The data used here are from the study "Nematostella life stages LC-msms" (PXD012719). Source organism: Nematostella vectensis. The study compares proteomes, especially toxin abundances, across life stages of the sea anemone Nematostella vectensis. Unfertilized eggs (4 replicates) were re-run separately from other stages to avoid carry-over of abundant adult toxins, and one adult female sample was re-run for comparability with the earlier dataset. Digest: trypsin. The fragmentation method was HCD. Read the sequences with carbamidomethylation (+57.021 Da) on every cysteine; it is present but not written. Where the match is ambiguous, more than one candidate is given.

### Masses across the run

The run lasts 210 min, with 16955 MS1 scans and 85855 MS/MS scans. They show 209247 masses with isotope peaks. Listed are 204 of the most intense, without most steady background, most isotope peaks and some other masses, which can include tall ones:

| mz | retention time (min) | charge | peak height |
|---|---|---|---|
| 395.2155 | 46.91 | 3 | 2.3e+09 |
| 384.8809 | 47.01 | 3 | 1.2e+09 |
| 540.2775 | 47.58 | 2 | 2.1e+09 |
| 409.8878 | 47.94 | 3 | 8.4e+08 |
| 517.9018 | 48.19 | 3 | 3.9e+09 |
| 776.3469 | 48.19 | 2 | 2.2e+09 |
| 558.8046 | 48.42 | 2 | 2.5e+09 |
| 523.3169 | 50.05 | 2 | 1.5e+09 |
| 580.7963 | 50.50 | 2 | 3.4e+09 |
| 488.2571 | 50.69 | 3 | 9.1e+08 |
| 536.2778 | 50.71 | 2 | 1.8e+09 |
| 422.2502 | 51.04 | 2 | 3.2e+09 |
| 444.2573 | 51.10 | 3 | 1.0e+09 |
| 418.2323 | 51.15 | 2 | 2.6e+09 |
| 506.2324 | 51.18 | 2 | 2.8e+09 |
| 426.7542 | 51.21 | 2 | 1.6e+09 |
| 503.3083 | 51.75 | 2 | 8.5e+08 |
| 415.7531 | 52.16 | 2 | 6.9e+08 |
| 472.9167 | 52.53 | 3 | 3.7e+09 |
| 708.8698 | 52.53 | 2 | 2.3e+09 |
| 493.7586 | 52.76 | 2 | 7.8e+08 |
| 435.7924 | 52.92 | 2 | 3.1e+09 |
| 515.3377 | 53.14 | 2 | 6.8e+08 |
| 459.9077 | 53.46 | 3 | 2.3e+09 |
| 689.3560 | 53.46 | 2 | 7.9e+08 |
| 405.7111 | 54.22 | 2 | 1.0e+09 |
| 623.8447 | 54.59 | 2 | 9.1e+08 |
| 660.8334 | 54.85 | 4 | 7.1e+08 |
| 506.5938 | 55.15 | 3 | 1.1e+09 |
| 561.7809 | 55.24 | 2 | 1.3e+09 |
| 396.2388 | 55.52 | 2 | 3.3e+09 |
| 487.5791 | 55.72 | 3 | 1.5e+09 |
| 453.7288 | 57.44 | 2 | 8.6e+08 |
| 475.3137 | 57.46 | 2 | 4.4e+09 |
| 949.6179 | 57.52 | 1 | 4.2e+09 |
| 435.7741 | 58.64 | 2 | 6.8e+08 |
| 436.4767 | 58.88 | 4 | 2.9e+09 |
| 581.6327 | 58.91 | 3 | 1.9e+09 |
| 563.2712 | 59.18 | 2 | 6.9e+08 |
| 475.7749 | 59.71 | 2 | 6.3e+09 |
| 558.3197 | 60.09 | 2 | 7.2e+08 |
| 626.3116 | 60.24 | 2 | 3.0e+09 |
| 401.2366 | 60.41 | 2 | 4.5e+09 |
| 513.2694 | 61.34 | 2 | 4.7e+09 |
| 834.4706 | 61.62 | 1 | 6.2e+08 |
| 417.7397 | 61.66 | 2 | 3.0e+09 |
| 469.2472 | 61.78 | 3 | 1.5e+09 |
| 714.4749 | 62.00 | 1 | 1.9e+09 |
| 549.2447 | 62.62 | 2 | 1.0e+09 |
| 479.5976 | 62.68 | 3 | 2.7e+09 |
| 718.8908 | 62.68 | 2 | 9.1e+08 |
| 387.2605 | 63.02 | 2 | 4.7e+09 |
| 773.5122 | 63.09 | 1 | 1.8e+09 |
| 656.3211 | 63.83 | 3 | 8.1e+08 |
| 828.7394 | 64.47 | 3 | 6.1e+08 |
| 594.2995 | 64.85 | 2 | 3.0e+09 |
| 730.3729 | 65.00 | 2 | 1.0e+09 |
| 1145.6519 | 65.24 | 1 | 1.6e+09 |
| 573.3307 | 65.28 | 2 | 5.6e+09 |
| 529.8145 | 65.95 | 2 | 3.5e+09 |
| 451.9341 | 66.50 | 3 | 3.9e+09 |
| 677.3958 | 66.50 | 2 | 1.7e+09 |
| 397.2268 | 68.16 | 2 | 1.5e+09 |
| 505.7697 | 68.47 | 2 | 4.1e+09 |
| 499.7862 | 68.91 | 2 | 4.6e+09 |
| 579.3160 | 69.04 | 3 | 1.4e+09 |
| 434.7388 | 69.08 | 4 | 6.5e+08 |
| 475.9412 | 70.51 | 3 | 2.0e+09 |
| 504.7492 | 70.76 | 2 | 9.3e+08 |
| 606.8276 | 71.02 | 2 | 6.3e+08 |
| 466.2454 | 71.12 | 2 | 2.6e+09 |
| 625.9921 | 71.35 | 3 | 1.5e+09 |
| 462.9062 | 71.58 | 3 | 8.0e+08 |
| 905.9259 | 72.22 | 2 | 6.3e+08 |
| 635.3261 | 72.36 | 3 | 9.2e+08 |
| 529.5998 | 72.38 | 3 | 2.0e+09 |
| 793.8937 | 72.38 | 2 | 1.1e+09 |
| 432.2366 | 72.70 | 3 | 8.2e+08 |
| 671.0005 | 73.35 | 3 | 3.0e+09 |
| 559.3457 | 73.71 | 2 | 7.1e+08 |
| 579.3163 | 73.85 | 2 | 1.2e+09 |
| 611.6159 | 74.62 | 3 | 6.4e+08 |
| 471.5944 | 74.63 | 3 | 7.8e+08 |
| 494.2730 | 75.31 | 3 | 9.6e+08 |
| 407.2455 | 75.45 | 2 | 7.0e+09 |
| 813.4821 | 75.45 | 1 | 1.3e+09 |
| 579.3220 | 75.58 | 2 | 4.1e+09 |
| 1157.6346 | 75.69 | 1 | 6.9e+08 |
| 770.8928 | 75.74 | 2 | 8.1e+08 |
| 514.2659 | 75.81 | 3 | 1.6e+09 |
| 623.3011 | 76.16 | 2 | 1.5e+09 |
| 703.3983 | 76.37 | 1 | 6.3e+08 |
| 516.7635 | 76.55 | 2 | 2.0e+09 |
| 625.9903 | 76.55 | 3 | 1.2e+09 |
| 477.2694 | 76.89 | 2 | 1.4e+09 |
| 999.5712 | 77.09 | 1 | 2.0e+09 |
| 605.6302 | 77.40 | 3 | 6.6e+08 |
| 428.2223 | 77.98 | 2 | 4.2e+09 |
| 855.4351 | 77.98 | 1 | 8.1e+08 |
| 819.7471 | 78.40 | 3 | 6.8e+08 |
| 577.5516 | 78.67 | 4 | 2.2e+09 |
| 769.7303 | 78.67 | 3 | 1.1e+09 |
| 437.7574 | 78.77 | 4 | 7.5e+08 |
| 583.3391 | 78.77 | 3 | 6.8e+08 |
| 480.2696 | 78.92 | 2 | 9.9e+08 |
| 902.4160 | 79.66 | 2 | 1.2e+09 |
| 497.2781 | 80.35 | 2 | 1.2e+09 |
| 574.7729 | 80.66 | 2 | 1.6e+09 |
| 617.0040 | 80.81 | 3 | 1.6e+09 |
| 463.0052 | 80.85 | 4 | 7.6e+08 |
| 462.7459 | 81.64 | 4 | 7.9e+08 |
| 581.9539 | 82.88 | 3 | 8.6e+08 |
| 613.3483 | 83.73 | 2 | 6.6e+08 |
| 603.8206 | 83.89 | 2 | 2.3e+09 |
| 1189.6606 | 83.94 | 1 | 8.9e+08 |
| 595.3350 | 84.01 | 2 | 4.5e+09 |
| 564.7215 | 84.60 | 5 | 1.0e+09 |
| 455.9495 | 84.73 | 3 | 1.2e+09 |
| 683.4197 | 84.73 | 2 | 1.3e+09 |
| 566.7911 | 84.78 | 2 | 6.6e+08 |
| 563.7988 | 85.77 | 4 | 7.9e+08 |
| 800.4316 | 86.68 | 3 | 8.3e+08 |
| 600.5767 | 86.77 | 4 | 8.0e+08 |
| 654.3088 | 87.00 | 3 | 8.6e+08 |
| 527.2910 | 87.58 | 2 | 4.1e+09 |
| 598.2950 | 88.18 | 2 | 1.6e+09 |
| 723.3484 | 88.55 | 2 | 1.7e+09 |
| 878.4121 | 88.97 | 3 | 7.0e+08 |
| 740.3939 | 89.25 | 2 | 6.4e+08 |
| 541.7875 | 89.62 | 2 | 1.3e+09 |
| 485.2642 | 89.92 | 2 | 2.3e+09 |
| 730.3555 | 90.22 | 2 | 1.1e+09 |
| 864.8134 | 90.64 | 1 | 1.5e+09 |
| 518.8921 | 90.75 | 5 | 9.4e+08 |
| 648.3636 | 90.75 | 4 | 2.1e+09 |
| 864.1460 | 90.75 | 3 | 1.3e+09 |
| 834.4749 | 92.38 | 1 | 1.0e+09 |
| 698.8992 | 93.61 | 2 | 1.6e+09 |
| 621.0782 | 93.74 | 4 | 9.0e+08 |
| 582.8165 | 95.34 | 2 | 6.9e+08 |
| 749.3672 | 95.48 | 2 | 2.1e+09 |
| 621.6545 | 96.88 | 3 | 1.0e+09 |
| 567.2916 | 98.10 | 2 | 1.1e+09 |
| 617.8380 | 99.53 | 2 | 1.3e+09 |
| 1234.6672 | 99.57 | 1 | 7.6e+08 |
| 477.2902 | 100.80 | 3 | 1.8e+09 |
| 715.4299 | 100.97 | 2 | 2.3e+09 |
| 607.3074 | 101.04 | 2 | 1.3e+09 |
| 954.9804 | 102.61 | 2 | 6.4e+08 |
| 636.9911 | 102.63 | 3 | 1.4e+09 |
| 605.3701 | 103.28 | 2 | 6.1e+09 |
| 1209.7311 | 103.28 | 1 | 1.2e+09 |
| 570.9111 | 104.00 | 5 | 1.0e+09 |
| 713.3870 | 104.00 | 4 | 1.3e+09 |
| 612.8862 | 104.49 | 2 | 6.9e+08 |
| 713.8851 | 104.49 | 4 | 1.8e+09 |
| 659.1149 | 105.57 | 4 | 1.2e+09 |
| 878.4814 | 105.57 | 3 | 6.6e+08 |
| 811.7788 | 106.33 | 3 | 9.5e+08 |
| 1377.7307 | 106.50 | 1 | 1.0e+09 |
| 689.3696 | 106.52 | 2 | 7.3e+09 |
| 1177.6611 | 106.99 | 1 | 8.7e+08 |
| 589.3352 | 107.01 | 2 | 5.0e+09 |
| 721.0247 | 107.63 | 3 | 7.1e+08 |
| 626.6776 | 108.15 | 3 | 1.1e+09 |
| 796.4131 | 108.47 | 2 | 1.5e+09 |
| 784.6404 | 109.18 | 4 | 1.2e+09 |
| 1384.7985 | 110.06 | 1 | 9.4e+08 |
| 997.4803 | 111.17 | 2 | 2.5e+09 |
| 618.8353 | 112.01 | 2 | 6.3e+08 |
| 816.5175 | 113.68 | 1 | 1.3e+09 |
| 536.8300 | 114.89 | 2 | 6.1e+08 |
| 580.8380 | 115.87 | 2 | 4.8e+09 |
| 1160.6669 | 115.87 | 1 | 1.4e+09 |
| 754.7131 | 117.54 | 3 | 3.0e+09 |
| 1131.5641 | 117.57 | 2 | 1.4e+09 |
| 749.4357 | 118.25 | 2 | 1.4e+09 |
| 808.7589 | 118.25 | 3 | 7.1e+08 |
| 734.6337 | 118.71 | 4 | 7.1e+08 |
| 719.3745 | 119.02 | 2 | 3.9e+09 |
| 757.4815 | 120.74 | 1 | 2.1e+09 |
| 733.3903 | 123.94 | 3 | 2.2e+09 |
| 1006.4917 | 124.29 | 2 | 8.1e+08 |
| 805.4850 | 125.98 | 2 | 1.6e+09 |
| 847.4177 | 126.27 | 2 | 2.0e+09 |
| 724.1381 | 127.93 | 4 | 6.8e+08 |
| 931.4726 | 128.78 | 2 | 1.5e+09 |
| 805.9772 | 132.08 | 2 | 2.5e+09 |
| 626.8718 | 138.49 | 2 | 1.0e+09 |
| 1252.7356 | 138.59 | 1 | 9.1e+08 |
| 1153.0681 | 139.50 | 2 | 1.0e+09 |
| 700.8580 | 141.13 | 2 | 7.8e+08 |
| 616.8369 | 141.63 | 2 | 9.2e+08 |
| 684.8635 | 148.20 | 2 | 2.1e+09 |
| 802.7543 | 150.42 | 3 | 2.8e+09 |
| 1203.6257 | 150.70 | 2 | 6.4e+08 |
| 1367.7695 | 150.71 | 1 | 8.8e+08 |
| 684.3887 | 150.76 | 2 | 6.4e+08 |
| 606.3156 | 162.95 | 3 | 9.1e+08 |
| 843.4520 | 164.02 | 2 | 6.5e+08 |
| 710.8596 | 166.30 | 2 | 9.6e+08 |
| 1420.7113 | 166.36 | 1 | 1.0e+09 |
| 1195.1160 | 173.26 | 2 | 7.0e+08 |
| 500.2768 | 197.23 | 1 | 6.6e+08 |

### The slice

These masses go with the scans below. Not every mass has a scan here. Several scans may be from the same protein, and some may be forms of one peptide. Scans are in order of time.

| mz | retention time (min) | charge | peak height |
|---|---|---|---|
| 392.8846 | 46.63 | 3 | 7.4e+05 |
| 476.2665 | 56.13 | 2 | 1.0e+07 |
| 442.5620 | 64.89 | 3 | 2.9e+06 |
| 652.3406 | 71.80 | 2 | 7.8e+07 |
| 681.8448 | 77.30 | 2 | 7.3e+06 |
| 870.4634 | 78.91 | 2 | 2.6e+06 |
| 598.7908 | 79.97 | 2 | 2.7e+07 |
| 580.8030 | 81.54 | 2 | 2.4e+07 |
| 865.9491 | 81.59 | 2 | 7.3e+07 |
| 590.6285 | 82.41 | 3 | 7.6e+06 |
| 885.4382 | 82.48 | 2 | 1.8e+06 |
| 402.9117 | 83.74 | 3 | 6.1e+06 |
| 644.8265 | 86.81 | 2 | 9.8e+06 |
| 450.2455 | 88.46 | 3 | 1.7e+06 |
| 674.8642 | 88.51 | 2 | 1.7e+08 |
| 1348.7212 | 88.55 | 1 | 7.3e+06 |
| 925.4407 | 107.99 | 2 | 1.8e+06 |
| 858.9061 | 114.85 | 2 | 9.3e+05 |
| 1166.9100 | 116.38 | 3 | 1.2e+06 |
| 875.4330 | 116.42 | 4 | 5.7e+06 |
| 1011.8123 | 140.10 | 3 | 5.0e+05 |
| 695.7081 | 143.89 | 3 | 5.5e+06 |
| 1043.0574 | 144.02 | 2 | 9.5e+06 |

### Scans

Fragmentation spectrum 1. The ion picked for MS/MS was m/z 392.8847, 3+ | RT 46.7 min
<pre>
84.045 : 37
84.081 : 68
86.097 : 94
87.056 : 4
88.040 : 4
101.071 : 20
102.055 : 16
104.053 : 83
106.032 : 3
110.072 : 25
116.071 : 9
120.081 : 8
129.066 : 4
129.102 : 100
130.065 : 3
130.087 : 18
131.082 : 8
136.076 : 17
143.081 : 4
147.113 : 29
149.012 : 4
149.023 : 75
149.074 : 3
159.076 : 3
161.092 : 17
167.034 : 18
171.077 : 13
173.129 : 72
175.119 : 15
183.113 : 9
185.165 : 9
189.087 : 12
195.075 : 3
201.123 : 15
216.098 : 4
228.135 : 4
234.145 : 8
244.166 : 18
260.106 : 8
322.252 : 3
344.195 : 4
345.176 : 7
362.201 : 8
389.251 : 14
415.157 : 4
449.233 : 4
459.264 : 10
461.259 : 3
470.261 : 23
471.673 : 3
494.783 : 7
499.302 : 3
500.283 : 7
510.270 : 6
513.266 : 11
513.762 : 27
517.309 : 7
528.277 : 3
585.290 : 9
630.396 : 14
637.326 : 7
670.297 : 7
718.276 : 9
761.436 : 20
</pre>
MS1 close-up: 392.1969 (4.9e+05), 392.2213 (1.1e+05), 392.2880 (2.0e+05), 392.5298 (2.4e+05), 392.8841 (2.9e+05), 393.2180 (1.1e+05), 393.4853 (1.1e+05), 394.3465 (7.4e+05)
Candidates, best first:
1. TSAGVMLQGGKK (almost certain)
Matched peaks:
  84.045 imm(Q-17)
  84.081 imm(K-17)
  86.097 imm(L/I)
  101.071 imm(Q)
  104.053 imm(M)
  129.102 y(1)-18
  130.087 y(1)-17
  147.113 y(1)
  161.092 a(2)
  171.077 b(2)-18
  189.087 b(2)
  216.098 int. SAG
  228.135 int. AGV
  389.251 y(4)
  459.264 y(9)^2
  494.783 y(10)^2
  500.283 y(5)-17
  517.309 y(5)
  630.396 y(6)
  761.436 y(7)

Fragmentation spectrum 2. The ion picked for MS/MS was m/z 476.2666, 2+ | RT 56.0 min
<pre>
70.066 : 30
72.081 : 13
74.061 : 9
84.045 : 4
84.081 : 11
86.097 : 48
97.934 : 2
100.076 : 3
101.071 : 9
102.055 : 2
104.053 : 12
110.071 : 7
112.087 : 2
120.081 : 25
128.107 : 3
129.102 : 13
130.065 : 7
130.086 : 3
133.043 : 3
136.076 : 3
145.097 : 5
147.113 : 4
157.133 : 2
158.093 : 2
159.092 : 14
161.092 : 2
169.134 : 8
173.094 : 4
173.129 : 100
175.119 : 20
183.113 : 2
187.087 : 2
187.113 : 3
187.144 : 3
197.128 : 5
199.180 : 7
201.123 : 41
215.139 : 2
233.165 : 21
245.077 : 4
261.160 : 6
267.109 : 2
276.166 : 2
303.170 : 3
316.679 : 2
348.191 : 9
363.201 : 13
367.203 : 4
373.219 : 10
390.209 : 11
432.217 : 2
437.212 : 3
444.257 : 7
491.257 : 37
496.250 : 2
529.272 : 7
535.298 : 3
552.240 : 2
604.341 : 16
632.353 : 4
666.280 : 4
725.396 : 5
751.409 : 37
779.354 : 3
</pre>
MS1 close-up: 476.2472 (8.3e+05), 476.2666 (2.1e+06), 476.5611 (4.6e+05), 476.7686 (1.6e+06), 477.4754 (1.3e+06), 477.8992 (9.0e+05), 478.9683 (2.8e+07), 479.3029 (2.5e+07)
Candidates, best first:
1. TVFITGASR (almost certain)
Matched peaks:
  72.081 imm(V)
  74.061 a(1)
  86.097 imm(L/I)
  112.087 imm(R-17)
  120.081 imm(F)
  158.093 y(1)-17
  173.129 a(2)
  175.119 y(1)
  183.113 b(2)-18
  187.144 int. IT-28
  197.128 int. IT-18
  201.123 b(2)
  215.139 int. IT
  233.165 int. FI-28
  261.160 int. FI
  348.191 b(3)
  367.203 y(7)-18^2
  390.209 y(4)
  491.257 y(5)
  604.341 y(6)
  751.409 y(7)

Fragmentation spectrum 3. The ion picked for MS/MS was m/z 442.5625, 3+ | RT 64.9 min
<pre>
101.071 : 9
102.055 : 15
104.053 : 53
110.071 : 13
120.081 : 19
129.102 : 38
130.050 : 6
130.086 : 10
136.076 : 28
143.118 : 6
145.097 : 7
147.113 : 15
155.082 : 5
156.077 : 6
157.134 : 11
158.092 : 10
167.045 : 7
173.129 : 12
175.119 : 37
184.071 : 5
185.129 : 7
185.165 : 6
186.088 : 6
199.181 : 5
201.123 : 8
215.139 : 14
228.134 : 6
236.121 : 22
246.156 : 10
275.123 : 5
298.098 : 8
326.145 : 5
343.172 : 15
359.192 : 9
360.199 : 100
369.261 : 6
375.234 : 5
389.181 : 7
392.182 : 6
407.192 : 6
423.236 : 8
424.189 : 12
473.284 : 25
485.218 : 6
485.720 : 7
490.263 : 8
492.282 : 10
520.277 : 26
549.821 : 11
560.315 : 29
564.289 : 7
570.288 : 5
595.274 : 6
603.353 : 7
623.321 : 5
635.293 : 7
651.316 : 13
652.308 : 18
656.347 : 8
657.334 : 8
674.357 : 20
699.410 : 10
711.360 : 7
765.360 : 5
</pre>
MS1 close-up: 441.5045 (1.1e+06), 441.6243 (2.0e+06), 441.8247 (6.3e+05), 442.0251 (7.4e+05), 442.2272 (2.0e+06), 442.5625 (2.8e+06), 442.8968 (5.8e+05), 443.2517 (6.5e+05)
Candidates, best first:
1. KYDLMNSINAR isolated at M+1 (almost certain)
Matched peaks:
  104.053 imm(M)
  136.076 imm(Y)
  158.092 y(1)-17
  173.129 int. SI-28
  175.119 y(1)
  186.088 int. NA
  201.123 int. SI
  228.134 int. IN
  246.156 y(2)
  343.172 y(3)-17
  360.199 y(3)
  389.181 b(3)-18
  392.182 int. YDL
  407.192 b(3)
  473.284 y(4)
  492.282 a(4)
  520.277 b(4)
  560.315 y(5)
  623.321 a(5)
  651.316 b(5)
  656.347 y(6)-18
  657.334 y(6)-17
  674.357 y(6)
  765.360 b(6)

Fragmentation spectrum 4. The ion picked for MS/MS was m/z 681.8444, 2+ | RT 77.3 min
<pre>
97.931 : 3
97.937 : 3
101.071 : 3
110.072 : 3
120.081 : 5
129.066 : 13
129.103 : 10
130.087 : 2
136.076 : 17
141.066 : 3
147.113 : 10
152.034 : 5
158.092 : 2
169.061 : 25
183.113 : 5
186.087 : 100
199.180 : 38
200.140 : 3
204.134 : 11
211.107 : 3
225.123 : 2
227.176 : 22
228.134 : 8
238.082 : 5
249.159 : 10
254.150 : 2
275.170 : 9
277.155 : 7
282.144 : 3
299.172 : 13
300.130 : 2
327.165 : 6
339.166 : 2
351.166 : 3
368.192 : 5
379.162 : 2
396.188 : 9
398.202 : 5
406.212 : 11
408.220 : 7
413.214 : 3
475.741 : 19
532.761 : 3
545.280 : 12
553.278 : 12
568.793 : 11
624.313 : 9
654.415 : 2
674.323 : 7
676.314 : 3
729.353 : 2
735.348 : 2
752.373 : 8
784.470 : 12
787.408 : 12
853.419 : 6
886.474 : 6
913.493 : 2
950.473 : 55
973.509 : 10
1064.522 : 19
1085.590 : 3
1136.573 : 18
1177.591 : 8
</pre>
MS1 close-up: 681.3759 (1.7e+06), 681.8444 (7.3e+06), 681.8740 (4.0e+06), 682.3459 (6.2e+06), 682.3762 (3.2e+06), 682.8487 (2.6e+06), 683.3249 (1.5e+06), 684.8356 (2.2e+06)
Candidates, best first:
1. GQLNPTQAFMAGK (almost certain)
Matched peaks:
  101.071 imm(Q)
  120.081 imm(F)
  129.066 int. AG
  129.103 y(1)-18
  130.087 y(1)-17
  147.113 y(1)
  158.092 a(2)
  169.061 b(2)-17
  186.087 b(2)
  200.140 int. LN-28
  204.134 y(2)
  228.134 int. LN
  275.170 y(3)
  282.144 b(3)-17
  299.172 b(3)
  327.165 int. PTQ
  396.188 b(4)-17
  398.202 int. PTQA
  406.212 y(4)
  413.214 b(4)
  475.741 y(9)^2
  532.761 y(10)^2
  553.278 y(5)
  624.313 y(6)
  676.314 int. PTQAFM
  735.348 y(7)-17
  752.373 y(7)
  853.419 y(8)
  950.473 y(9)
  1064.522 y(10)
  1177.591 y(11)

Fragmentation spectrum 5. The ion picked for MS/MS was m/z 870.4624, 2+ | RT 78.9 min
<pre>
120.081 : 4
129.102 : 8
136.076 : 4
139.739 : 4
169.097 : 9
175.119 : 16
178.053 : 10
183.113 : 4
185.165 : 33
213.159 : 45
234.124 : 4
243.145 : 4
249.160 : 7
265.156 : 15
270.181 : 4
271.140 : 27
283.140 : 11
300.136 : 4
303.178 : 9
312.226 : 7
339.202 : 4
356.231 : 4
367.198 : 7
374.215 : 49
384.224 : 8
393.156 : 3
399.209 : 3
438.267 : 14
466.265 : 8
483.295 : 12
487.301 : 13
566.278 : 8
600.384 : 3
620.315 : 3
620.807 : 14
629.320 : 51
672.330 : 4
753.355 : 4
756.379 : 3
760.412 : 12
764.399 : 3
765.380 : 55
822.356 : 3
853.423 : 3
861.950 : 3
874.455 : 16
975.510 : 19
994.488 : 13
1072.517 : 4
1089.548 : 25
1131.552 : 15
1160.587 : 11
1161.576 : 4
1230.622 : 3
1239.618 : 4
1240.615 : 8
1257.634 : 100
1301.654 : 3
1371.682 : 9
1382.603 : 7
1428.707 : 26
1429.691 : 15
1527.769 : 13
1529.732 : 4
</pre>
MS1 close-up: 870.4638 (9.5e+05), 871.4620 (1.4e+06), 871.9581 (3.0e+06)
Candidates, best first:
1. LVVGNPANTNCLIAQR (almost certain)
Matched peaks:
  169.097 int. PA
  175.119 y(1)
  185.165 a(2)
  213.159 b(2)
  271.140 int. VGN
  283.140 int. NPA
  303.178 y(2)
  312.226 b(3)
  374.215 y(3)
  466.265 b(5)-17
  483.295 b(5)
  487.301 y(4)
  600.384 y(5)
  620.315 y(11)-18^2
  620.807 y(11)-17^2
  629.320 y(11)^2
  760.412 y(6)
  764.399 y(14)^2
  861.950 prec-17^2
  874.455 y(7)
  975.510 y(8)
  1072.517 y(9)-17
  1089.548 y(9)
  1160.587 y(10)
  1239.618 y(11)-18
  1240.615 y(11)-17
  1257.634 y(11)
  1371.682 y(12)
  1428.707 y(13)
  1527.769 y(14)

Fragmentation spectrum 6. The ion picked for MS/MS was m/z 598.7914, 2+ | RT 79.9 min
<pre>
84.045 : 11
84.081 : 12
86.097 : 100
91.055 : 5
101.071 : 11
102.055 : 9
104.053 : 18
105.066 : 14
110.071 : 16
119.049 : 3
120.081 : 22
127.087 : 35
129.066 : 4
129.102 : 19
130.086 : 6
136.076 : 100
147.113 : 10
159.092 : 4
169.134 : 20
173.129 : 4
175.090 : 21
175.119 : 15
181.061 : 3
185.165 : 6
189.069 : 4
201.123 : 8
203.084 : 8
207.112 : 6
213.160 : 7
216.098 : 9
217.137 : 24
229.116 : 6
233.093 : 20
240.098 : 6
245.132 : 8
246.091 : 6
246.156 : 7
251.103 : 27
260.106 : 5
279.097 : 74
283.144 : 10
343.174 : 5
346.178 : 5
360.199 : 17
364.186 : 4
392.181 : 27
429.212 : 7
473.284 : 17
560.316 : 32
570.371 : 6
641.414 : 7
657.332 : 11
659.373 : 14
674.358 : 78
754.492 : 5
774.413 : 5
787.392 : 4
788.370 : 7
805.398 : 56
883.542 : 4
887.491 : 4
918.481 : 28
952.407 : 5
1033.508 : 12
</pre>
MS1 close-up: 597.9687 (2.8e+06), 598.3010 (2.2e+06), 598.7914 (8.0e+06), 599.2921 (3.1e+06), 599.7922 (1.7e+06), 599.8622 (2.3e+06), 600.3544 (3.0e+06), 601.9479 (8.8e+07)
Candidates, best first:
1. YDLMNSINAR (almost certain)
Matched peaks:
  86.097 imm(L/I)
  104.053 imm(M)
  136.076 imm(Y)
  173.129 int. SI-28
  175.119 y(1)
  201.123 int. SI
  217.137 int. LM-28
  245.132 int. LM
  246.091 int. MN
  246.156 y(2)
  251.103 a(2)
  279.097 b(2)
  343.174 y(3)-17
  360.199 y(3)
  364.186 a(3)
  392.181 b(3)
  429.212 int. NSIN
  473.284 y(4)
  560.316 y(5)
  657.332 y(6)-17
  674.358 y(6)
  787.392 y(7)-18
  788.370 y(7)-17
  805.398 y(7)
  918.481 y(8)
  1033.508 y(9)

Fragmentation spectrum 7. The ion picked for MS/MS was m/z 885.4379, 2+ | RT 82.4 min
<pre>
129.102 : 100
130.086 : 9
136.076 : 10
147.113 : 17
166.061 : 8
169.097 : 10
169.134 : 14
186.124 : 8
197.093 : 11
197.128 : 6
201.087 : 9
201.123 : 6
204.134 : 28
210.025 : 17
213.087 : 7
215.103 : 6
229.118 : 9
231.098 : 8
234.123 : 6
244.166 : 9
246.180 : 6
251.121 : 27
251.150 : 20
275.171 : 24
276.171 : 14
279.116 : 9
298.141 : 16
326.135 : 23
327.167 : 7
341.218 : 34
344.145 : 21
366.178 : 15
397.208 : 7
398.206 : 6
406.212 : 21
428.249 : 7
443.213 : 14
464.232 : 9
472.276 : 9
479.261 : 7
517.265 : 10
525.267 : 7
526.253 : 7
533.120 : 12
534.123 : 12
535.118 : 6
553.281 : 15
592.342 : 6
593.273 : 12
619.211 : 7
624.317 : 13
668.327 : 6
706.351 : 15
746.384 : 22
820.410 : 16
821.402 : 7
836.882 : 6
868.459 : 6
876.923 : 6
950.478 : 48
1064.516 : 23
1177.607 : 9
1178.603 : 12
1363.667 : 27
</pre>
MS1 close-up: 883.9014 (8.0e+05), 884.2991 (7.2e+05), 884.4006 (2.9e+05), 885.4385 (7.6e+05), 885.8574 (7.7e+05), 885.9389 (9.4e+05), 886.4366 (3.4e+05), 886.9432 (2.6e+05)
Relative to scan 4, this peptide measures about 407.19 Da heavier. The peaks in common include that scan's y(2), y(3), y(4), y(5), y(6), y(9), y(10) and y(11). Moved by the same mass: scan 4's b(2) to 593.273 (b(5) here), b(4) to 820.410 (b(7) here).
Candidates, best first:
1. MFKGQ[+0.9840]LNPTQAFMAGK (almost certain)
Matched peaks:
  129.102 y(1)-18
  130.086 y(1)-17
  147.113 y(1)
  186.124 y(2)-18
  204.134 y(2)
  251.121 a(2)
  275.171 y(3)
  279.116 b(2)
  327.167 int. PTQ
  398.206 int. PTQA
  406.212 y(4)
  428.249 int. KGQ[+0.9840]L
  464.232 b(4)
  553.281 y(5)
  593.273 b(5)
  624.317 y(6)
  746.384 y(14)^2
  820.410 b(7)
  876.923 prec-17^2
  950.478 y(9)
  1064.516 y(10)
  1177.607 y(11)
  1178.603 y(11) 13C
  1363.667 y(13)

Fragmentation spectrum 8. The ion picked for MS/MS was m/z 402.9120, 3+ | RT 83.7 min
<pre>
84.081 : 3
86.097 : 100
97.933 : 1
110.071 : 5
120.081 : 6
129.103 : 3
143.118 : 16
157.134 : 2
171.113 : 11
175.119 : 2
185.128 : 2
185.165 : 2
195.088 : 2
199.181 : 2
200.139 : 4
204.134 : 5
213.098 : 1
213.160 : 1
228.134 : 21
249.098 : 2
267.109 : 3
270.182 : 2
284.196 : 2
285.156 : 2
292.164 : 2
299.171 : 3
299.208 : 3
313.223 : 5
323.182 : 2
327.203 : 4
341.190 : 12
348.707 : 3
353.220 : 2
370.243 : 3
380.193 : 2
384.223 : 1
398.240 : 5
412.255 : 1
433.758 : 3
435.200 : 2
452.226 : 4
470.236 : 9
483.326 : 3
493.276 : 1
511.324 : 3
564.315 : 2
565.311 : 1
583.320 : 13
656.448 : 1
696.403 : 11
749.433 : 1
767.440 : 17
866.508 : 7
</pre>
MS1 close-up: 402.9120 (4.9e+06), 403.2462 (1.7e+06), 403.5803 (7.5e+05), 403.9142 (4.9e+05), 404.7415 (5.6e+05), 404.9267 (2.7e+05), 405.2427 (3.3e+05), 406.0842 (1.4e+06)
Candidates, best first:
1. LGGIVALIEHGK (almost certain)
Matched peaks:
  84.081 imm(K-17)
  86.097 imm(L/I)
  110.071 imm(H)
  129.103 y(1)-18
  143.118 a(2)
  157.134 int. AL-28
  171.113 b(2)
  185.128 int. AL
  185.165 int. IV-28
  195.088 int. HG
  200.139 a(3)
  204.134 y(2)
  213.160 int. IV
  228.134 b(3)
  249.098 int. EH-18
  267.109 int. EH
  270.182 int. GIV
  284.196 int. IVA
  292.164 y(5)^2
  323.182 y(3)-18
  327.203 y(9)^3
  341.190 y(3)
  348.707 y(6)^2
  380.193 int. IEH
  384.223 y(7)^2
  433.758 y(8)^2
  452.226 y(4)-18
  470.236 y(4)
  483.326 a(6)
  493.276 int. LIEH
  511.324 b(6)
  565.311 y(5)-18
  583.320 y(5)
  696.403 y(6)
  749.433 y(7)-18
  767.440 y(7)
  866.508 y(8)

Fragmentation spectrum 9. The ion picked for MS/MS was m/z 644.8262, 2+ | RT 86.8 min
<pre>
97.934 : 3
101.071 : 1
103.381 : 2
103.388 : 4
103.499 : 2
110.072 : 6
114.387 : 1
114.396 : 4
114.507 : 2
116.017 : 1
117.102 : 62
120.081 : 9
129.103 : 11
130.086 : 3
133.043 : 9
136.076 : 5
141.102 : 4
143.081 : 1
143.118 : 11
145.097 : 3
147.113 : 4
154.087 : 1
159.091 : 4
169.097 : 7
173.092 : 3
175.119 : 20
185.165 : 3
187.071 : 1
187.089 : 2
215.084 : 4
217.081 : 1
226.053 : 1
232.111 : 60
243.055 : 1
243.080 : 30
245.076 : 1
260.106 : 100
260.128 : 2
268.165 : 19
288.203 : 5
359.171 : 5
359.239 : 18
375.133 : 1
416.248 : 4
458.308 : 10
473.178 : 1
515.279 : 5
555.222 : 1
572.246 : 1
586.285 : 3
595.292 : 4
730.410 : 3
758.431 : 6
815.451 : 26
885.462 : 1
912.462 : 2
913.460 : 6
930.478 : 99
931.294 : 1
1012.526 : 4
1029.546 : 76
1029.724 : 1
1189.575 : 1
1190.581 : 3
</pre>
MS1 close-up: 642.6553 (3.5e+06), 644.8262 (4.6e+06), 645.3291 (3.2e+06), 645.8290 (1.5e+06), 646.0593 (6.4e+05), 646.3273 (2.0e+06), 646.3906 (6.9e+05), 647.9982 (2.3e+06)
Candidates, best first:
1. VCVN[+0.9840]GNWVAIR (almost certain)
Matched peaks:
  133.043 imm(C(cam))
  159.091 imm(W)
  175.119 y(1)
  232.111 a(2)
  260.106 b(2)
  288.203 y(2)
  359.171 b(3)
  359.239 y(3)
  375.133 int. CVN[+0.9840]
  458.308 y(4)
  473.178 int. N[+0.9840]GNW
  515.279 y(9)^2
  595.292 y(10)^2
  758.431 y(6)
  815.451 y(7)
  913.460 y(8)-17
  930.478 y(8)
  1012.526 y(9)-17
  1029.546 y(9)
  1189.575 y(10)

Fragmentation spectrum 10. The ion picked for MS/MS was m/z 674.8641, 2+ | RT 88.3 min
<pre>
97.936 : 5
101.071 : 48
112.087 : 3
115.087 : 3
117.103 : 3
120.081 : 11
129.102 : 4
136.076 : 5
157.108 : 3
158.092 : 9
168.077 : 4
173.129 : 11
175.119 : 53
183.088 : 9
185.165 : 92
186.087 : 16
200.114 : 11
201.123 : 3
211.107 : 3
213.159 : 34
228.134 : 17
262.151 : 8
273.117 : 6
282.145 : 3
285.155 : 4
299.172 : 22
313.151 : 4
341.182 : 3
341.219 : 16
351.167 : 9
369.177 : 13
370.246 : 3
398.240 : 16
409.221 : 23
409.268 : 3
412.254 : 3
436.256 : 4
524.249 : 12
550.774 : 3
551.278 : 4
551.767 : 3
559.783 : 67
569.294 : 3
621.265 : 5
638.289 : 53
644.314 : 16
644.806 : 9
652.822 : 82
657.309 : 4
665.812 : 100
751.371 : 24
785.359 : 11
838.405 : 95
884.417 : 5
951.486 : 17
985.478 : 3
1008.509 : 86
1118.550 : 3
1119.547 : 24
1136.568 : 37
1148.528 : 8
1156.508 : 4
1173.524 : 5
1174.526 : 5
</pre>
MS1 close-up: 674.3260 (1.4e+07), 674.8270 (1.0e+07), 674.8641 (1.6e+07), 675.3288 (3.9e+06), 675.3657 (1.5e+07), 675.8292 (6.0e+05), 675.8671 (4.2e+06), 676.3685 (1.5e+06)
Candidates, best first:
1. IVQGLSINDFSR (almost certain)
Matched peaks:
  101.071 imm(Q)
  112.087 imm(R-17)
  120.081 imm(F)
  157.108 y(1)-18
  158.092 y(1)-17
  173.129 int. LS-28
  175.119 y(1)
  185.165 a(2)
  186.087 int. QG
  201.123 int. LS
  213.159 b(2)
  228.134 int. VQ
  262.151 y(2)
  285.155 int. VQG
  299.172 int. QGL
  341.219 b(3)
  370.246 a(4)
  398.240 b(4)
  409.221 y(3)
  524.249 y(4)
  559.783 y(10)-18^2
  621.265 y(5)-17
  638.289 y(5)
  751.371 y(6)
  838.405 y(7)
  951.486 y(8)
  1008.509 y(9)
  1118.550 y(10)-18
  1119.547 y(10)-17
  1136.568 y(10)

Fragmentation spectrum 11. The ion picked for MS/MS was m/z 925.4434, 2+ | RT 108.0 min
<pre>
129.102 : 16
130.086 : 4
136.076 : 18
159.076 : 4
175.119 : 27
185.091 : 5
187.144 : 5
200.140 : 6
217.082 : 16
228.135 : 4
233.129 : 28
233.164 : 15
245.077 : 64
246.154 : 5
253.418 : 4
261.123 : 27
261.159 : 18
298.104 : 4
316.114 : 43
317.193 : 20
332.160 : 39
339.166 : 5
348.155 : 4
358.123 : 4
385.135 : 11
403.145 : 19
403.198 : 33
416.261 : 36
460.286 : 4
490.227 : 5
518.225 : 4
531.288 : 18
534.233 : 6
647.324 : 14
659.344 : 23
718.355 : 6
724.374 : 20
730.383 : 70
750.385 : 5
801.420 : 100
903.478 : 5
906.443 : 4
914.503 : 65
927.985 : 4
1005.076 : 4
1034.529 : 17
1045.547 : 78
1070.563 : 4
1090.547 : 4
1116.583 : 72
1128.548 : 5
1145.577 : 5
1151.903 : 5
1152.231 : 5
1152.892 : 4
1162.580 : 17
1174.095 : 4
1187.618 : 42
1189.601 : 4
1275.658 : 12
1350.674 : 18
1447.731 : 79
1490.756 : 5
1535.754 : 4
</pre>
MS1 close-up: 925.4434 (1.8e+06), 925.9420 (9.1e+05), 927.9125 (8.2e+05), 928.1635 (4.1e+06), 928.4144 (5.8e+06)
Candidates, best first:
1. DEASPYAAMLAAQDVAAR (almost certain)
Matched peaks:
  136.076 imm(Y)
  159.076 int. AS
  175.119 y(1)
  185.091 int. SP
  217.082 a(2)
  233.129 int. PY-28
  245.077 b(2)
  246.154 y(2)
  261.123 int. PY
  298.104 b(3)-18
  316.114 b(3)
  317.193 y(3)
  332.160 int. PYA
  348.155 int. SPY
  385.135 b(4)-18
  403.145 b(4)
  403.198 int. PYAA
  416.261 y(4)
  531.288 y(5)
  534.233 int. PYAAM
  647.324 int. PYAAML
  659.344 y(6)
  724.374 y(14)^2
  730.383 y(7)
  801.420 y(8)
  914.503 y(9)
  1045.547 y(10)
  1116.583 y(11)
  1187.618 y(12)
  1350.674 y(13)
  1447.731 y(14)

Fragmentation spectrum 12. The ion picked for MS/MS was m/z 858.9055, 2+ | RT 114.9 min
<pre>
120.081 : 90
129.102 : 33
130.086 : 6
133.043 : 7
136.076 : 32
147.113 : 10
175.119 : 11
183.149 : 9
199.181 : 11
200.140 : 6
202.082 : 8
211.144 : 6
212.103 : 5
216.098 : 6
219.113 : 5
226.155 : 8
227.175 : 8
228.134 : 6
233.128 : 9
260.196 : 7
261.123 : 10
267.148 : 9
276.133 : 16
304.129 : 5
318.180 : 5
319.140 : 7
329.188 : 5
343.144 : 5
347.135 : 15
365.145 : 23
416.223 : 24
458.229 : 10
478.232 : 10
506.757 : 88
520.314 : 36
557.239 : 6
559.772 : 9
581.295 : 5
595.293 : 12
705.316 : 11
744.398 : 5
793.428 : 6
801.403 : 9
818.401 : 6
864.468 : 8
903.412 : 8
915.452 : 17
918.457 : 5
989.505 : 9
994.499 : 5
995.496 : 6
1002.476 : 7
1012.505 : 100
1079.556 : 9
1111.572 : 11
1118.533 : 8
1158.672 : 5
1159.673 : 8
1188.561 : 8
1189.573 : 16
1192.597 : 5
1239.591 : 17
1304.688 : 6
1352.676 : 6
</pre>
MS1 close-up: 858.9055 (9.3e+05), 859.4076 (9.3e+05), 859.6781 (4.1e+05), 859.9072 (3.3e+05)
Candidates, best first:
1. [+43.0058]-GTYLCSQACLPYLK (more likely than not)
Matched peaks:
  129.102 y(1)-18
  130.086 y(1)-17
  133.043 imm(C(cam))
  136.076 imm(Y)
  147.113 y(1)
  202.082 b(2)
  260.196 y(2)
  347.135 b(3)-18
  365.145 b(3)
  478.232 b(4)
  520.314 y(4)
  793.428 y(6)
  864.468 y(7)
  1079.556 y(9)
  1239.591 y(10)
  1352.676 y(11)

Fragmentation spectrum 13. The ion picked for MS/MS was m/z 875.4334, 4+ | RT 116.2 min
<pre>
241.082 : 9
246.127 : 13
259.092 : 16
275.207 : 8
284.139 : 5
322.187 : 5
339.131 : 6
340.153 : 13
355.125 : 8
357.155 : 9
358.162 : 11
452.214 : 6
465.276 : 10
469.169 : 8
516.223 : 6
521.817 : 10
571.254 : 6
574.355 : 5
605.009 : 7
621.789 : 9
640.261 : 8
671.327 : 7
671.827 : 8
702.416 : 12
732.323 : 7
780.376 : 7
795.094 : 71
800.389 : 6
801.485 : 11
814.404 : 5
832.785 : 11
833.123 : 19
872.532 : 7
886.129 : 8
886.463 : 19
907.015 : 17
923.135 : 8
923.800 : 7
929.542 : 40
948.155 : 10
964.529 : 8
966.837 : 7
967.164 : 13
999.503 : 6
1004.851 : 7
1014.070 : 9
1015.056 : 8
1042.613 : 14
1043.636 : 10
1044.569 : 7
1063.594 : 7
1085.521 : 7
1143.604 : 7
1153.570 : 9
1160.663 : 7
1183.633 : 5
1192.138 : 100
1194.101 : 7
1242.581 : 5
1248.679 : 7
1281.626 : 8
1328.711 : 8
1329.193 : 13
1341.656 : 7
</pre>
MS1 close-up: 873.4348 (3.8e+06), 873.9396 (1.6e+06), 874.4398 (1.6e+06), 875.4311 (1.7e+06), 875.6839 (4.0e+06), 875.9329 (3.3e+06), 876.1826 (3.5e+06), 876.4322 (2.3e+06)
Candidates, best first:
1. EVEENGGQCLPCVVDIRDESAVLGAVQEAVKK (highly likely)
Matched peaks:
  241.082 int. EE-18
  259.092 int. EE
  275.207 y(2)
  340.153 b(3)-18
  357.155 int. NGGQ
  358.162 b(3)
  465.276 y(9)^2
  521.817 y(10)^2
  571.254 int. PCVVD
  574.355 y(5)
  605.009 y(17)^3
  640.261 b(6)-18
  702.416 y(6)
  795.094 y(22)^3
  801.485 y(7)
  832.785 y(23)^3
  833.123 y(23)^3 13C
  872.532 y(8)
  886.129 y(24)^3
  886.463 y(24)^3 13C
  907.015 y(17)^2
  929.542 y(9)
  964.529 y(18)^2
  966.837 y(27)^3
  967.164 y(27)^3 13C
  1004.851 y(28)^3
  1014.070 y(19)^2
  1042.613 y(10)
  1063.594 y(20)^2
  1143.604 y(21)^2
  1183.633 y(22)-17^2
  1192.138 y(22)^2
  1248.679 y(23)^2
  1328.711 y(24)^2

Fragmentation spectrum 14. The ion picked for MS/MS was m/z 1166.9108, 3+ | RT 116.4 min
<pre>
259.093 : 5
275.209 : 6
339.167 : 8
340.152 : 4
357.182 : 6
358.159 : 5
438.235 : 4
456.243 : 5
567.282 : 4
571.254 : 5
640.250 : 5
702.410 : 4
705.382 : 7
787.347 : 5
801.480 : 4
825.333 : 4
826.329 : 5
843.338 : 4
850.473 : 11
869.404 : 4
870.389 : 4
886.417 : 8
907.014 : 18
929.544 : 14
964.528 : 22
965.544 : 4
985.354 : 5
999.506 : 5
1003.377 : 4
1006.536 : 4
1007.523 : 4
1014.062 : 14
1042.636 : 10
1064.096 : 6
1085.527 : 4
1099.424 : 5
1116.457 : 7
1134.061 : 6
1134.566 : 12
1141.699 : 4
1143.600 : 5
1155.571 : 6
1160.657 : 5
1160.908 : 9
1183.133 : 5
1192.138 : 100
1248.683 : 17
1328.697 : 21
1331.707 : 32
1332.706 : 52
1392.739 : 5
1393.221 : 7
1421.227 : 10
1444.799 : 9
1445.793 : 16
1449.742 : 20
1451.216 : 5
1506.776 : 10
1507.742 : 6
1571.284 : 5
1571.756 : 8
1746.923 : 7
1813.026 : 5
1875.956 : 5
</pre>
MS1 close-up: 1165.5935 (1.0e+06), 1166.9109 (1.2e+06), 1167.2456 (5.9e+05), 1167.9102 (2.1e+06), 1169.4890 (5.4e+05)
The same neutral mass as scan 13, at another charge and at about the same time. Recurring here: scan 13's y(10), y(17)^2, y(18)^2, y(19)^2, y(21)^2, y(22)^2, y(23)^2 and y(24)^2.
Candidates, best first:
1. EVEENGGQCLPCVVDIRDESAVLGAVQEAVKK (almost certain)
Matched peaks:
  259.093 int. EE
  275.209 y(2)
  340.152 b(3)-18
  358.159 b(3)
  571.254 int. PCVVD
  640.250 b(6)-18
  702.410 y(6)
  801.480 y(7)
  825.333 b(8)-18
  826.329 b(8)-17
  843.338 b(8)
  850.473 y(16)^2
  907.014 y(17)^2
  929.544 y(9)
  964.528 y(18)^2
  985.354 b(9)-18
  1003.377 b(9)
  1014.062 y(19)^2
  1042.636 y(10)
  1099.424 b(10)-17
  1116.457 b(10)
  1141.699 y(11)
  1143.600 y(21)^2
  1160.908 prec-18^3
  1183.133 y(22)-18^2
  1192.138 y(22)^2
  1248.683 y(23)^2
  1328.697 y(24)^2
  1392.739 y(25)^2
  1421.227 y(26)^2
  1449.742 y(27)^2
  1506.776 y(28)^2
  1571.284 y(29)^2
  1813.026 y(17)
Another precursor seems to contribute: ELNVESDVLPLDTSISTIQEK/2 at m/z 1165.60, with b(4) 456.243, y(6) 705.382, b(7) 787.347, b(8) 886.417, b(9) 999.506, y(12) 1331.707, y(13) 1444.799

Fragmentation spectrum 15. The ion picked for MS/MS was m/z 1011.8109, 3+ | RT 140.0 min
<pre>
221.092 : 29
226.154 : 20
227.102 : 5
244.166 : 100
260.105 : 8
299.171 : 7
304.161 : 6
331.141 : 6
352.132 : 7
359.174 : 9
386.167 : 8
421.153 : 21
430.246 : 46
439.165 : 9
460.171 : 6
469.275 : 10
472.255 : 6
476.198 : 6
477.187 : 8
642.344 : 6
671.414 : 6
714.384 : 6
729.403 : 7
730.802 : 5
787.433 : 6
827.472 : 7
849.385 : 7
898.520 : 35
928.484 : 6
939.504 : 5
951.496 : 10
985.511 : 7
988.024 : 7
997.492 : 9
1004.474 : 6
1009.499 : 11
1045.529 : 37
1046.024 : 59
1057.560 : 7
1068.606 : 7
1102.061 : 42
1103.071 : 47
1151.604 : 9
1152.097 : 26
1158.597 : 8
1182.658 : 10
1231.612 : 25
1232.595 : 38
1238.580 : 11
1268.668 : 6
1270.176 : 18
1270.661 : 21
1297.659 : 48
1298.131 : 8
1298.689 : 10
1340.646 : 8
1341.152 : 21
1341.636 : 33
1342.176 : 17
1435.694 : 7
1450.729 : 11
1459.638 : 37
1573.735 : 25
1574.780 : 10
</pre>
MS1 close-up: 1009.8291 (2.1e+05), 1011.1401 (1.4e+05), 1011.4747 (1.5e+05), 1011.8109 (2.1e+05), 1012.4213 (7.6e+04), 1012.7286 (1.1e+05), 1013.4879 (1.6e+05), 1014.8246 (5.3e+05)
Candidates, best first:
1. YGMSMCVLGMAEEFKDDGIAVNALWPK isolated at M+1 (highly likely)
Matched peaks:
  221.092 b(2)
  226.154 y(2)-18
  244.166 y(2)
  260.105 int. GMA
  299.171 y(5)-17^2
  352.132 b(3)
  421.153 b(4)-18
  430.246 y(3)
  439.165 b(4)
  787.433 y(14)^2
  827.472 y(7)
  898.520 y(8)
  1046.024 y(19)^2
  1068.606 y(10)
  1152.097 y(21)^2
  1298.689 y(12)
  1341.152 y(24)^2

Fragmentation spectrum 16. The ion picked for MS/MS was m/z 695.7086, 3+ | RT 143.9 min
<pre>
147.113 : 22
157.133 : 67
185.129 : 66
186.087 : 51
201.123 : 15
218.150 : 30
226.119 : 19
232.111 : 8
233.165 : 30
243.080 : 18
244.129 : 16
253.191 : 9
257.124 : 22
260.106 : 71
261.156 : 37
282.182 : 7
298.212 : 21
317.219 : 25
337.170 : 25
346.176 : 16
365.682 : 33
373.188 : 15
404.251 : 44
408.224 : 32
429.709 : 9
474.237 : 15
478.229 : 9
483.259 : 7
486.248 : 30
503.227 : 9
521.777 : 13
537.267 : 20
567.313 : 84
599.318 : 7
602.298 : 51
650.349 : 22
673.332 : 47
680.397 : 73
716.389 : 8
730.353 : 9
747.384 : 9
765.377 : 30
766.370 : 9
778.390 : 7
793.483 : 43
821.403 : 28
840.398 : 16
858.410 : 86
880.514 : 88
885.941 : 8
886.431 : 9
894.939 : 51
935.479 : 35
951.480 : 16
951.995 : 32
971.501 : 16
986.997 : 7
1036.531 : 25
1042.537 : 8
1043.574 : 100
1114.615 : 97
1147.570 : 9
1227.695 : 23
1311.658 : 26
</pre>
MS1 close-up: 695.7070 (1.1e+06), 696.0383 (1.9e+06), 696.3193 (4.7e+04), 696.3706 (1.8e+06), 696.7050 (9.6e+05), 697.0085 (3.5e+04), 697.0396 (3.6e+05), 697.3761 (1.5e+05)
Candidates, best first:
1. VCITGAAGQIAYSLLYSVAK (almost certain)
Matched peaks:
  147.113 y(1)
  157.133 int. IA-28
  185.129 int. IA
  186.087 int. GQ
  201.123 y(2)-17
  218.150 y(2)
  232.111 a(2)
  257.124 int. AGQ
  260.106 b(2)
  317.219 y(3)
  373.188 b(3)
  404.251 y(4)
  474.237 b(4)
  567.313 y(5)
  602.298 b(6)
  673.332 b(7)
  680.397 y(6)
  730.353 b(8)
  793.483 y(7)
  840.398 b(9)-18
  858.410 b(9)
  880.514 y(8)
  971.501 b(10)
  1042.537 b(11)
  1043.574 y(9)
  1114.615 y(10)
  1227.695 y(11)

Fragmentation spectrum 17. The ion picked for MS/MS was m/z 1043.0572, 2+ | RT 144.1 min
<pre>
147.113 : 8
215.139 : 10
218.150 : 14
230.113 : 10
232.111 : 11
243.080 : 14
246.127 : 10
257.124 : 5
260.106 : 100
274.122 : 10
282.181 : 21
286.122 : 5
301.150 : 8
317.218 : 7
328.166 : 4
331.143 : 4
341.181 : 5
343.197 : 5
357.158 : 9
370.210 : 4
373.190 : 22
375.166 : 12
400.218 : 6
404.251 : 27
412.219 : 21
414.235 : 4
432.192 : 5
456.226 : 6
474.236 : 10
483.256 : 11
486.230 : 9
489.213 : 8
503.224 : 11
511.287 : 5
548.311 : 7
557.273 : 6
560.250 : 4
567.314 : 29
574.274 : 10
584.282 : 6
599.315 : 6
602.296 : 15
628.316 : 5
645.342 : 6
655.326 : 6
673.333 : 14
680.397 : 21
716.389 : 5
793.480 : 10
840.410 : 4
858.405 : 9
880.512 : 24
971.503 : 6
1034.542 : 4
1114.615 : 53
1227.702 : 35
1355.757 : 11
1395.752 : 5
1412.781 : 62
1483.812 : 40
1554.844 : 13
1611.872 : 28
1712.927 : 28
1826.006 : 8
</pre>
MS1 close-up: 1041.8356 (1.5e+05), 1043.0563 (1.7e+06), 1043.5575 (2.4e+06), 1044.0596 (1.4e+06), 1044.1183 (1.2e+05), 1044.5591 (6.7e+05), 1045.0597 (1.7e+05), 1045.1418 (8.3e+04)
Same neutral mass as scan 16, at another charge and at about the same time. Shared peaks include scan 16's y(3), y(4), y(5), y(6), y(7), y(8), y(10) and y(11).
Candidates, best first:
1. VCITGAAGQIAYSLLYSVAK (almost certain)
Matched peaks:
  147.113 y(1)
  215.139 int. IT
  218.150 y(2)
  230.113 int. TGA
  232.111 a(2)
  246.127 int. CI-28
  257.124 int. AGQ
  260.106 b(2)
  274.122 int. CI
  301.150 int. TGAA
  317.218 y(3)
  343.197 int. ITGA
  370.210 int. AGQI
  373.190 b(3)
  404.251 y(4)
  432.192 int. CITG
  456.226 b(4)-18
  474.236 b(4)
  567.314 y(5)
  584.282 b(6)-18
  602.296 b(6)
  645.342 a(7)
  655.326 b(7)-18
  673.333 b(7)
  680.397 y(6)
  793.480 y(7)
  840.410 b(9)-18
  858.405 b(9)
  880.512 y(8)
  971.503 b(10)
  1034.542 prec-17^2
  1114.615 y(10)
  1227.702 y(11)
  1355.757 y(12)
  1395.752 y(13)-17
  1412.781 y(13)
  1483.812 y(14)
  1554.844 y(15)
  1611.872 y(16)
  1712.927 y(17)
  1826.006 y(18)

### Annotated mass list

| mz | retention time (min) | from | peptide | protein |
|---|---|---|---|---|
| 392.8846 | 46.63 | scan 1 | TSAGVMLQGGKK | TRPM2 |
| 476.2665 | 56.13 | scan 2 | TVFITGASR | Hydroxysteroid dehydrogenase-like protein 2 (A7S138) |
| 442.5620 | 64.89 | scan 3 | KYDLMNSINAR isolated at M+1 | Hydroxysteroid dehydrogenase-like protein 2 (A7S138) |
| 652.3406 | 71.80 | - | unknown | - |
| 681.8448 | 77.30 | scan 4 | GQLNPTQAFMAGK | Hydroxysteroid dehydrogenase-like protein 2 (A7S138) |
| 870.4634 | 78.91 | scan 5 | LVVGNPANTNCLIAQR | Malate dehydrogenase, cytoplasmic (A7S4V3) |
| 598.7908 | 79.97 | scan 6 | YDLMNSINAR | Hydroxysteroid dehydrogenase-like protein 2 (A7S138) |
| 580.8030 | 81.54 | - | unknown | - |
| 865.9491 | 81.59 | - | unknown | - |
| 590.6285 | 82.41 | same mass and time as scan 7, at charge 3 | MFKGQ[+0.9840]LNPTQAFMAGK | Hydroxysteroid dehydrogenase-like protein 2 (A7S138) |
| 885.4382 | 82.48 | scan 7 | MFKGQ[+0.9840]LNPTQAFMAGK | Hydroxysteroid dehydrogenase-like protein 2 (A7S138) |
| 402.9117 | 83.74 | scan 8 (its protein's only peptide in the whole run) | LGGIVALIEHGK | Uncharacterized protein (A7S7Q0) (rests on one peptide) |
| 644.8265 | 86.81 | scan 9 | VCVN[+0.9840]GNWVAIR | Malate dehydrogenase, cytoplasmic (A7S4V3) |
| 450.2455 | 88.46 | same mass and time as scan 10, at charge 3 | IVQGLSINDFSR | Malate dehydrogenase, cytoplasmic (A7S4V3) |
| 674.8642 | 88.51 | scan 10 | IVQGLSINDFSR | Malate dehydrogenase, cytoplasmic (A7S4V3) |
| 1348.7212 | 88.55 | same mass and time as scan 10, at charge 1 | IVQGLSINDFSR | Malate dehydrogenase, cytoplasmic (A7S4V3) |
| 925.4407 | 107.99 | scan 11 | DEASPYAAMLAAQDVAAR | 40S ribosomal protein S14 (A7S2J5) |
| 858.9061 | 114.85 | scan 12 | [+43.0058]-GTYLCSQACLPYLK (uncertain) | Hydroxysteroid dehydrogenase-like protein 2 (A7S138), if the peptide is right |
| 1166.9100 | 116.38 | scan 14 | EVEENGGQCLPCVVDIRDESAVLGAVQEAVKK | Hydroxysteroid dehydrogenase-like protein 2 (A7S138) |
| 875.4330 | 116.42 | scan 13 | EVEENGGQCLPCVVDIRDESAVLGAVQEAVKK | Hydroxysteroid dehydrogenase-like protein 2 (A7S138) |
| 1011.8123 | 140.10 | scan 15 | YGMSMCVLGMAEEFKDDGIAVNALWPK isolated at M+1 | Hydroxysteroid dehydrogenase-like protein 2 (A7S138) |
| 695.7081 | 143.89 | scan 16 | VCITGAAGQIAYSLLYSVAK | Malate dehydrogenase, cytoplasmic (A7S4V3) |
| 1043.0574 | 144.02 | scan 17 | VCITGAAGQIAYSLLYSVAK | Malate dehydrogenase, cytoplasmic (A7S4V3) |

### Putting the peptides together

- Scans 2, 3, 4, 6, 7, 13, 14 and 15: 7 peptides of Hydroxysteroid dehydrogenase-like protein 2 (NEMVEDRAFT_v1g184356, A7S138). These scans cover residues 11-19, 59-90, 116-126, 172-198 and 376-391 of its 415 residues. Scan 12 may belong here too.
- Scans 5, 9, 10, 16 and 17: 4 peptides of Malate dehydrogenase, cytoplasmic (NEMVEDRAFT_v1g185681, A7S4V3). These scans cover residues 7-26, 127-142, 200-210 and 298-309 of its 333 residues.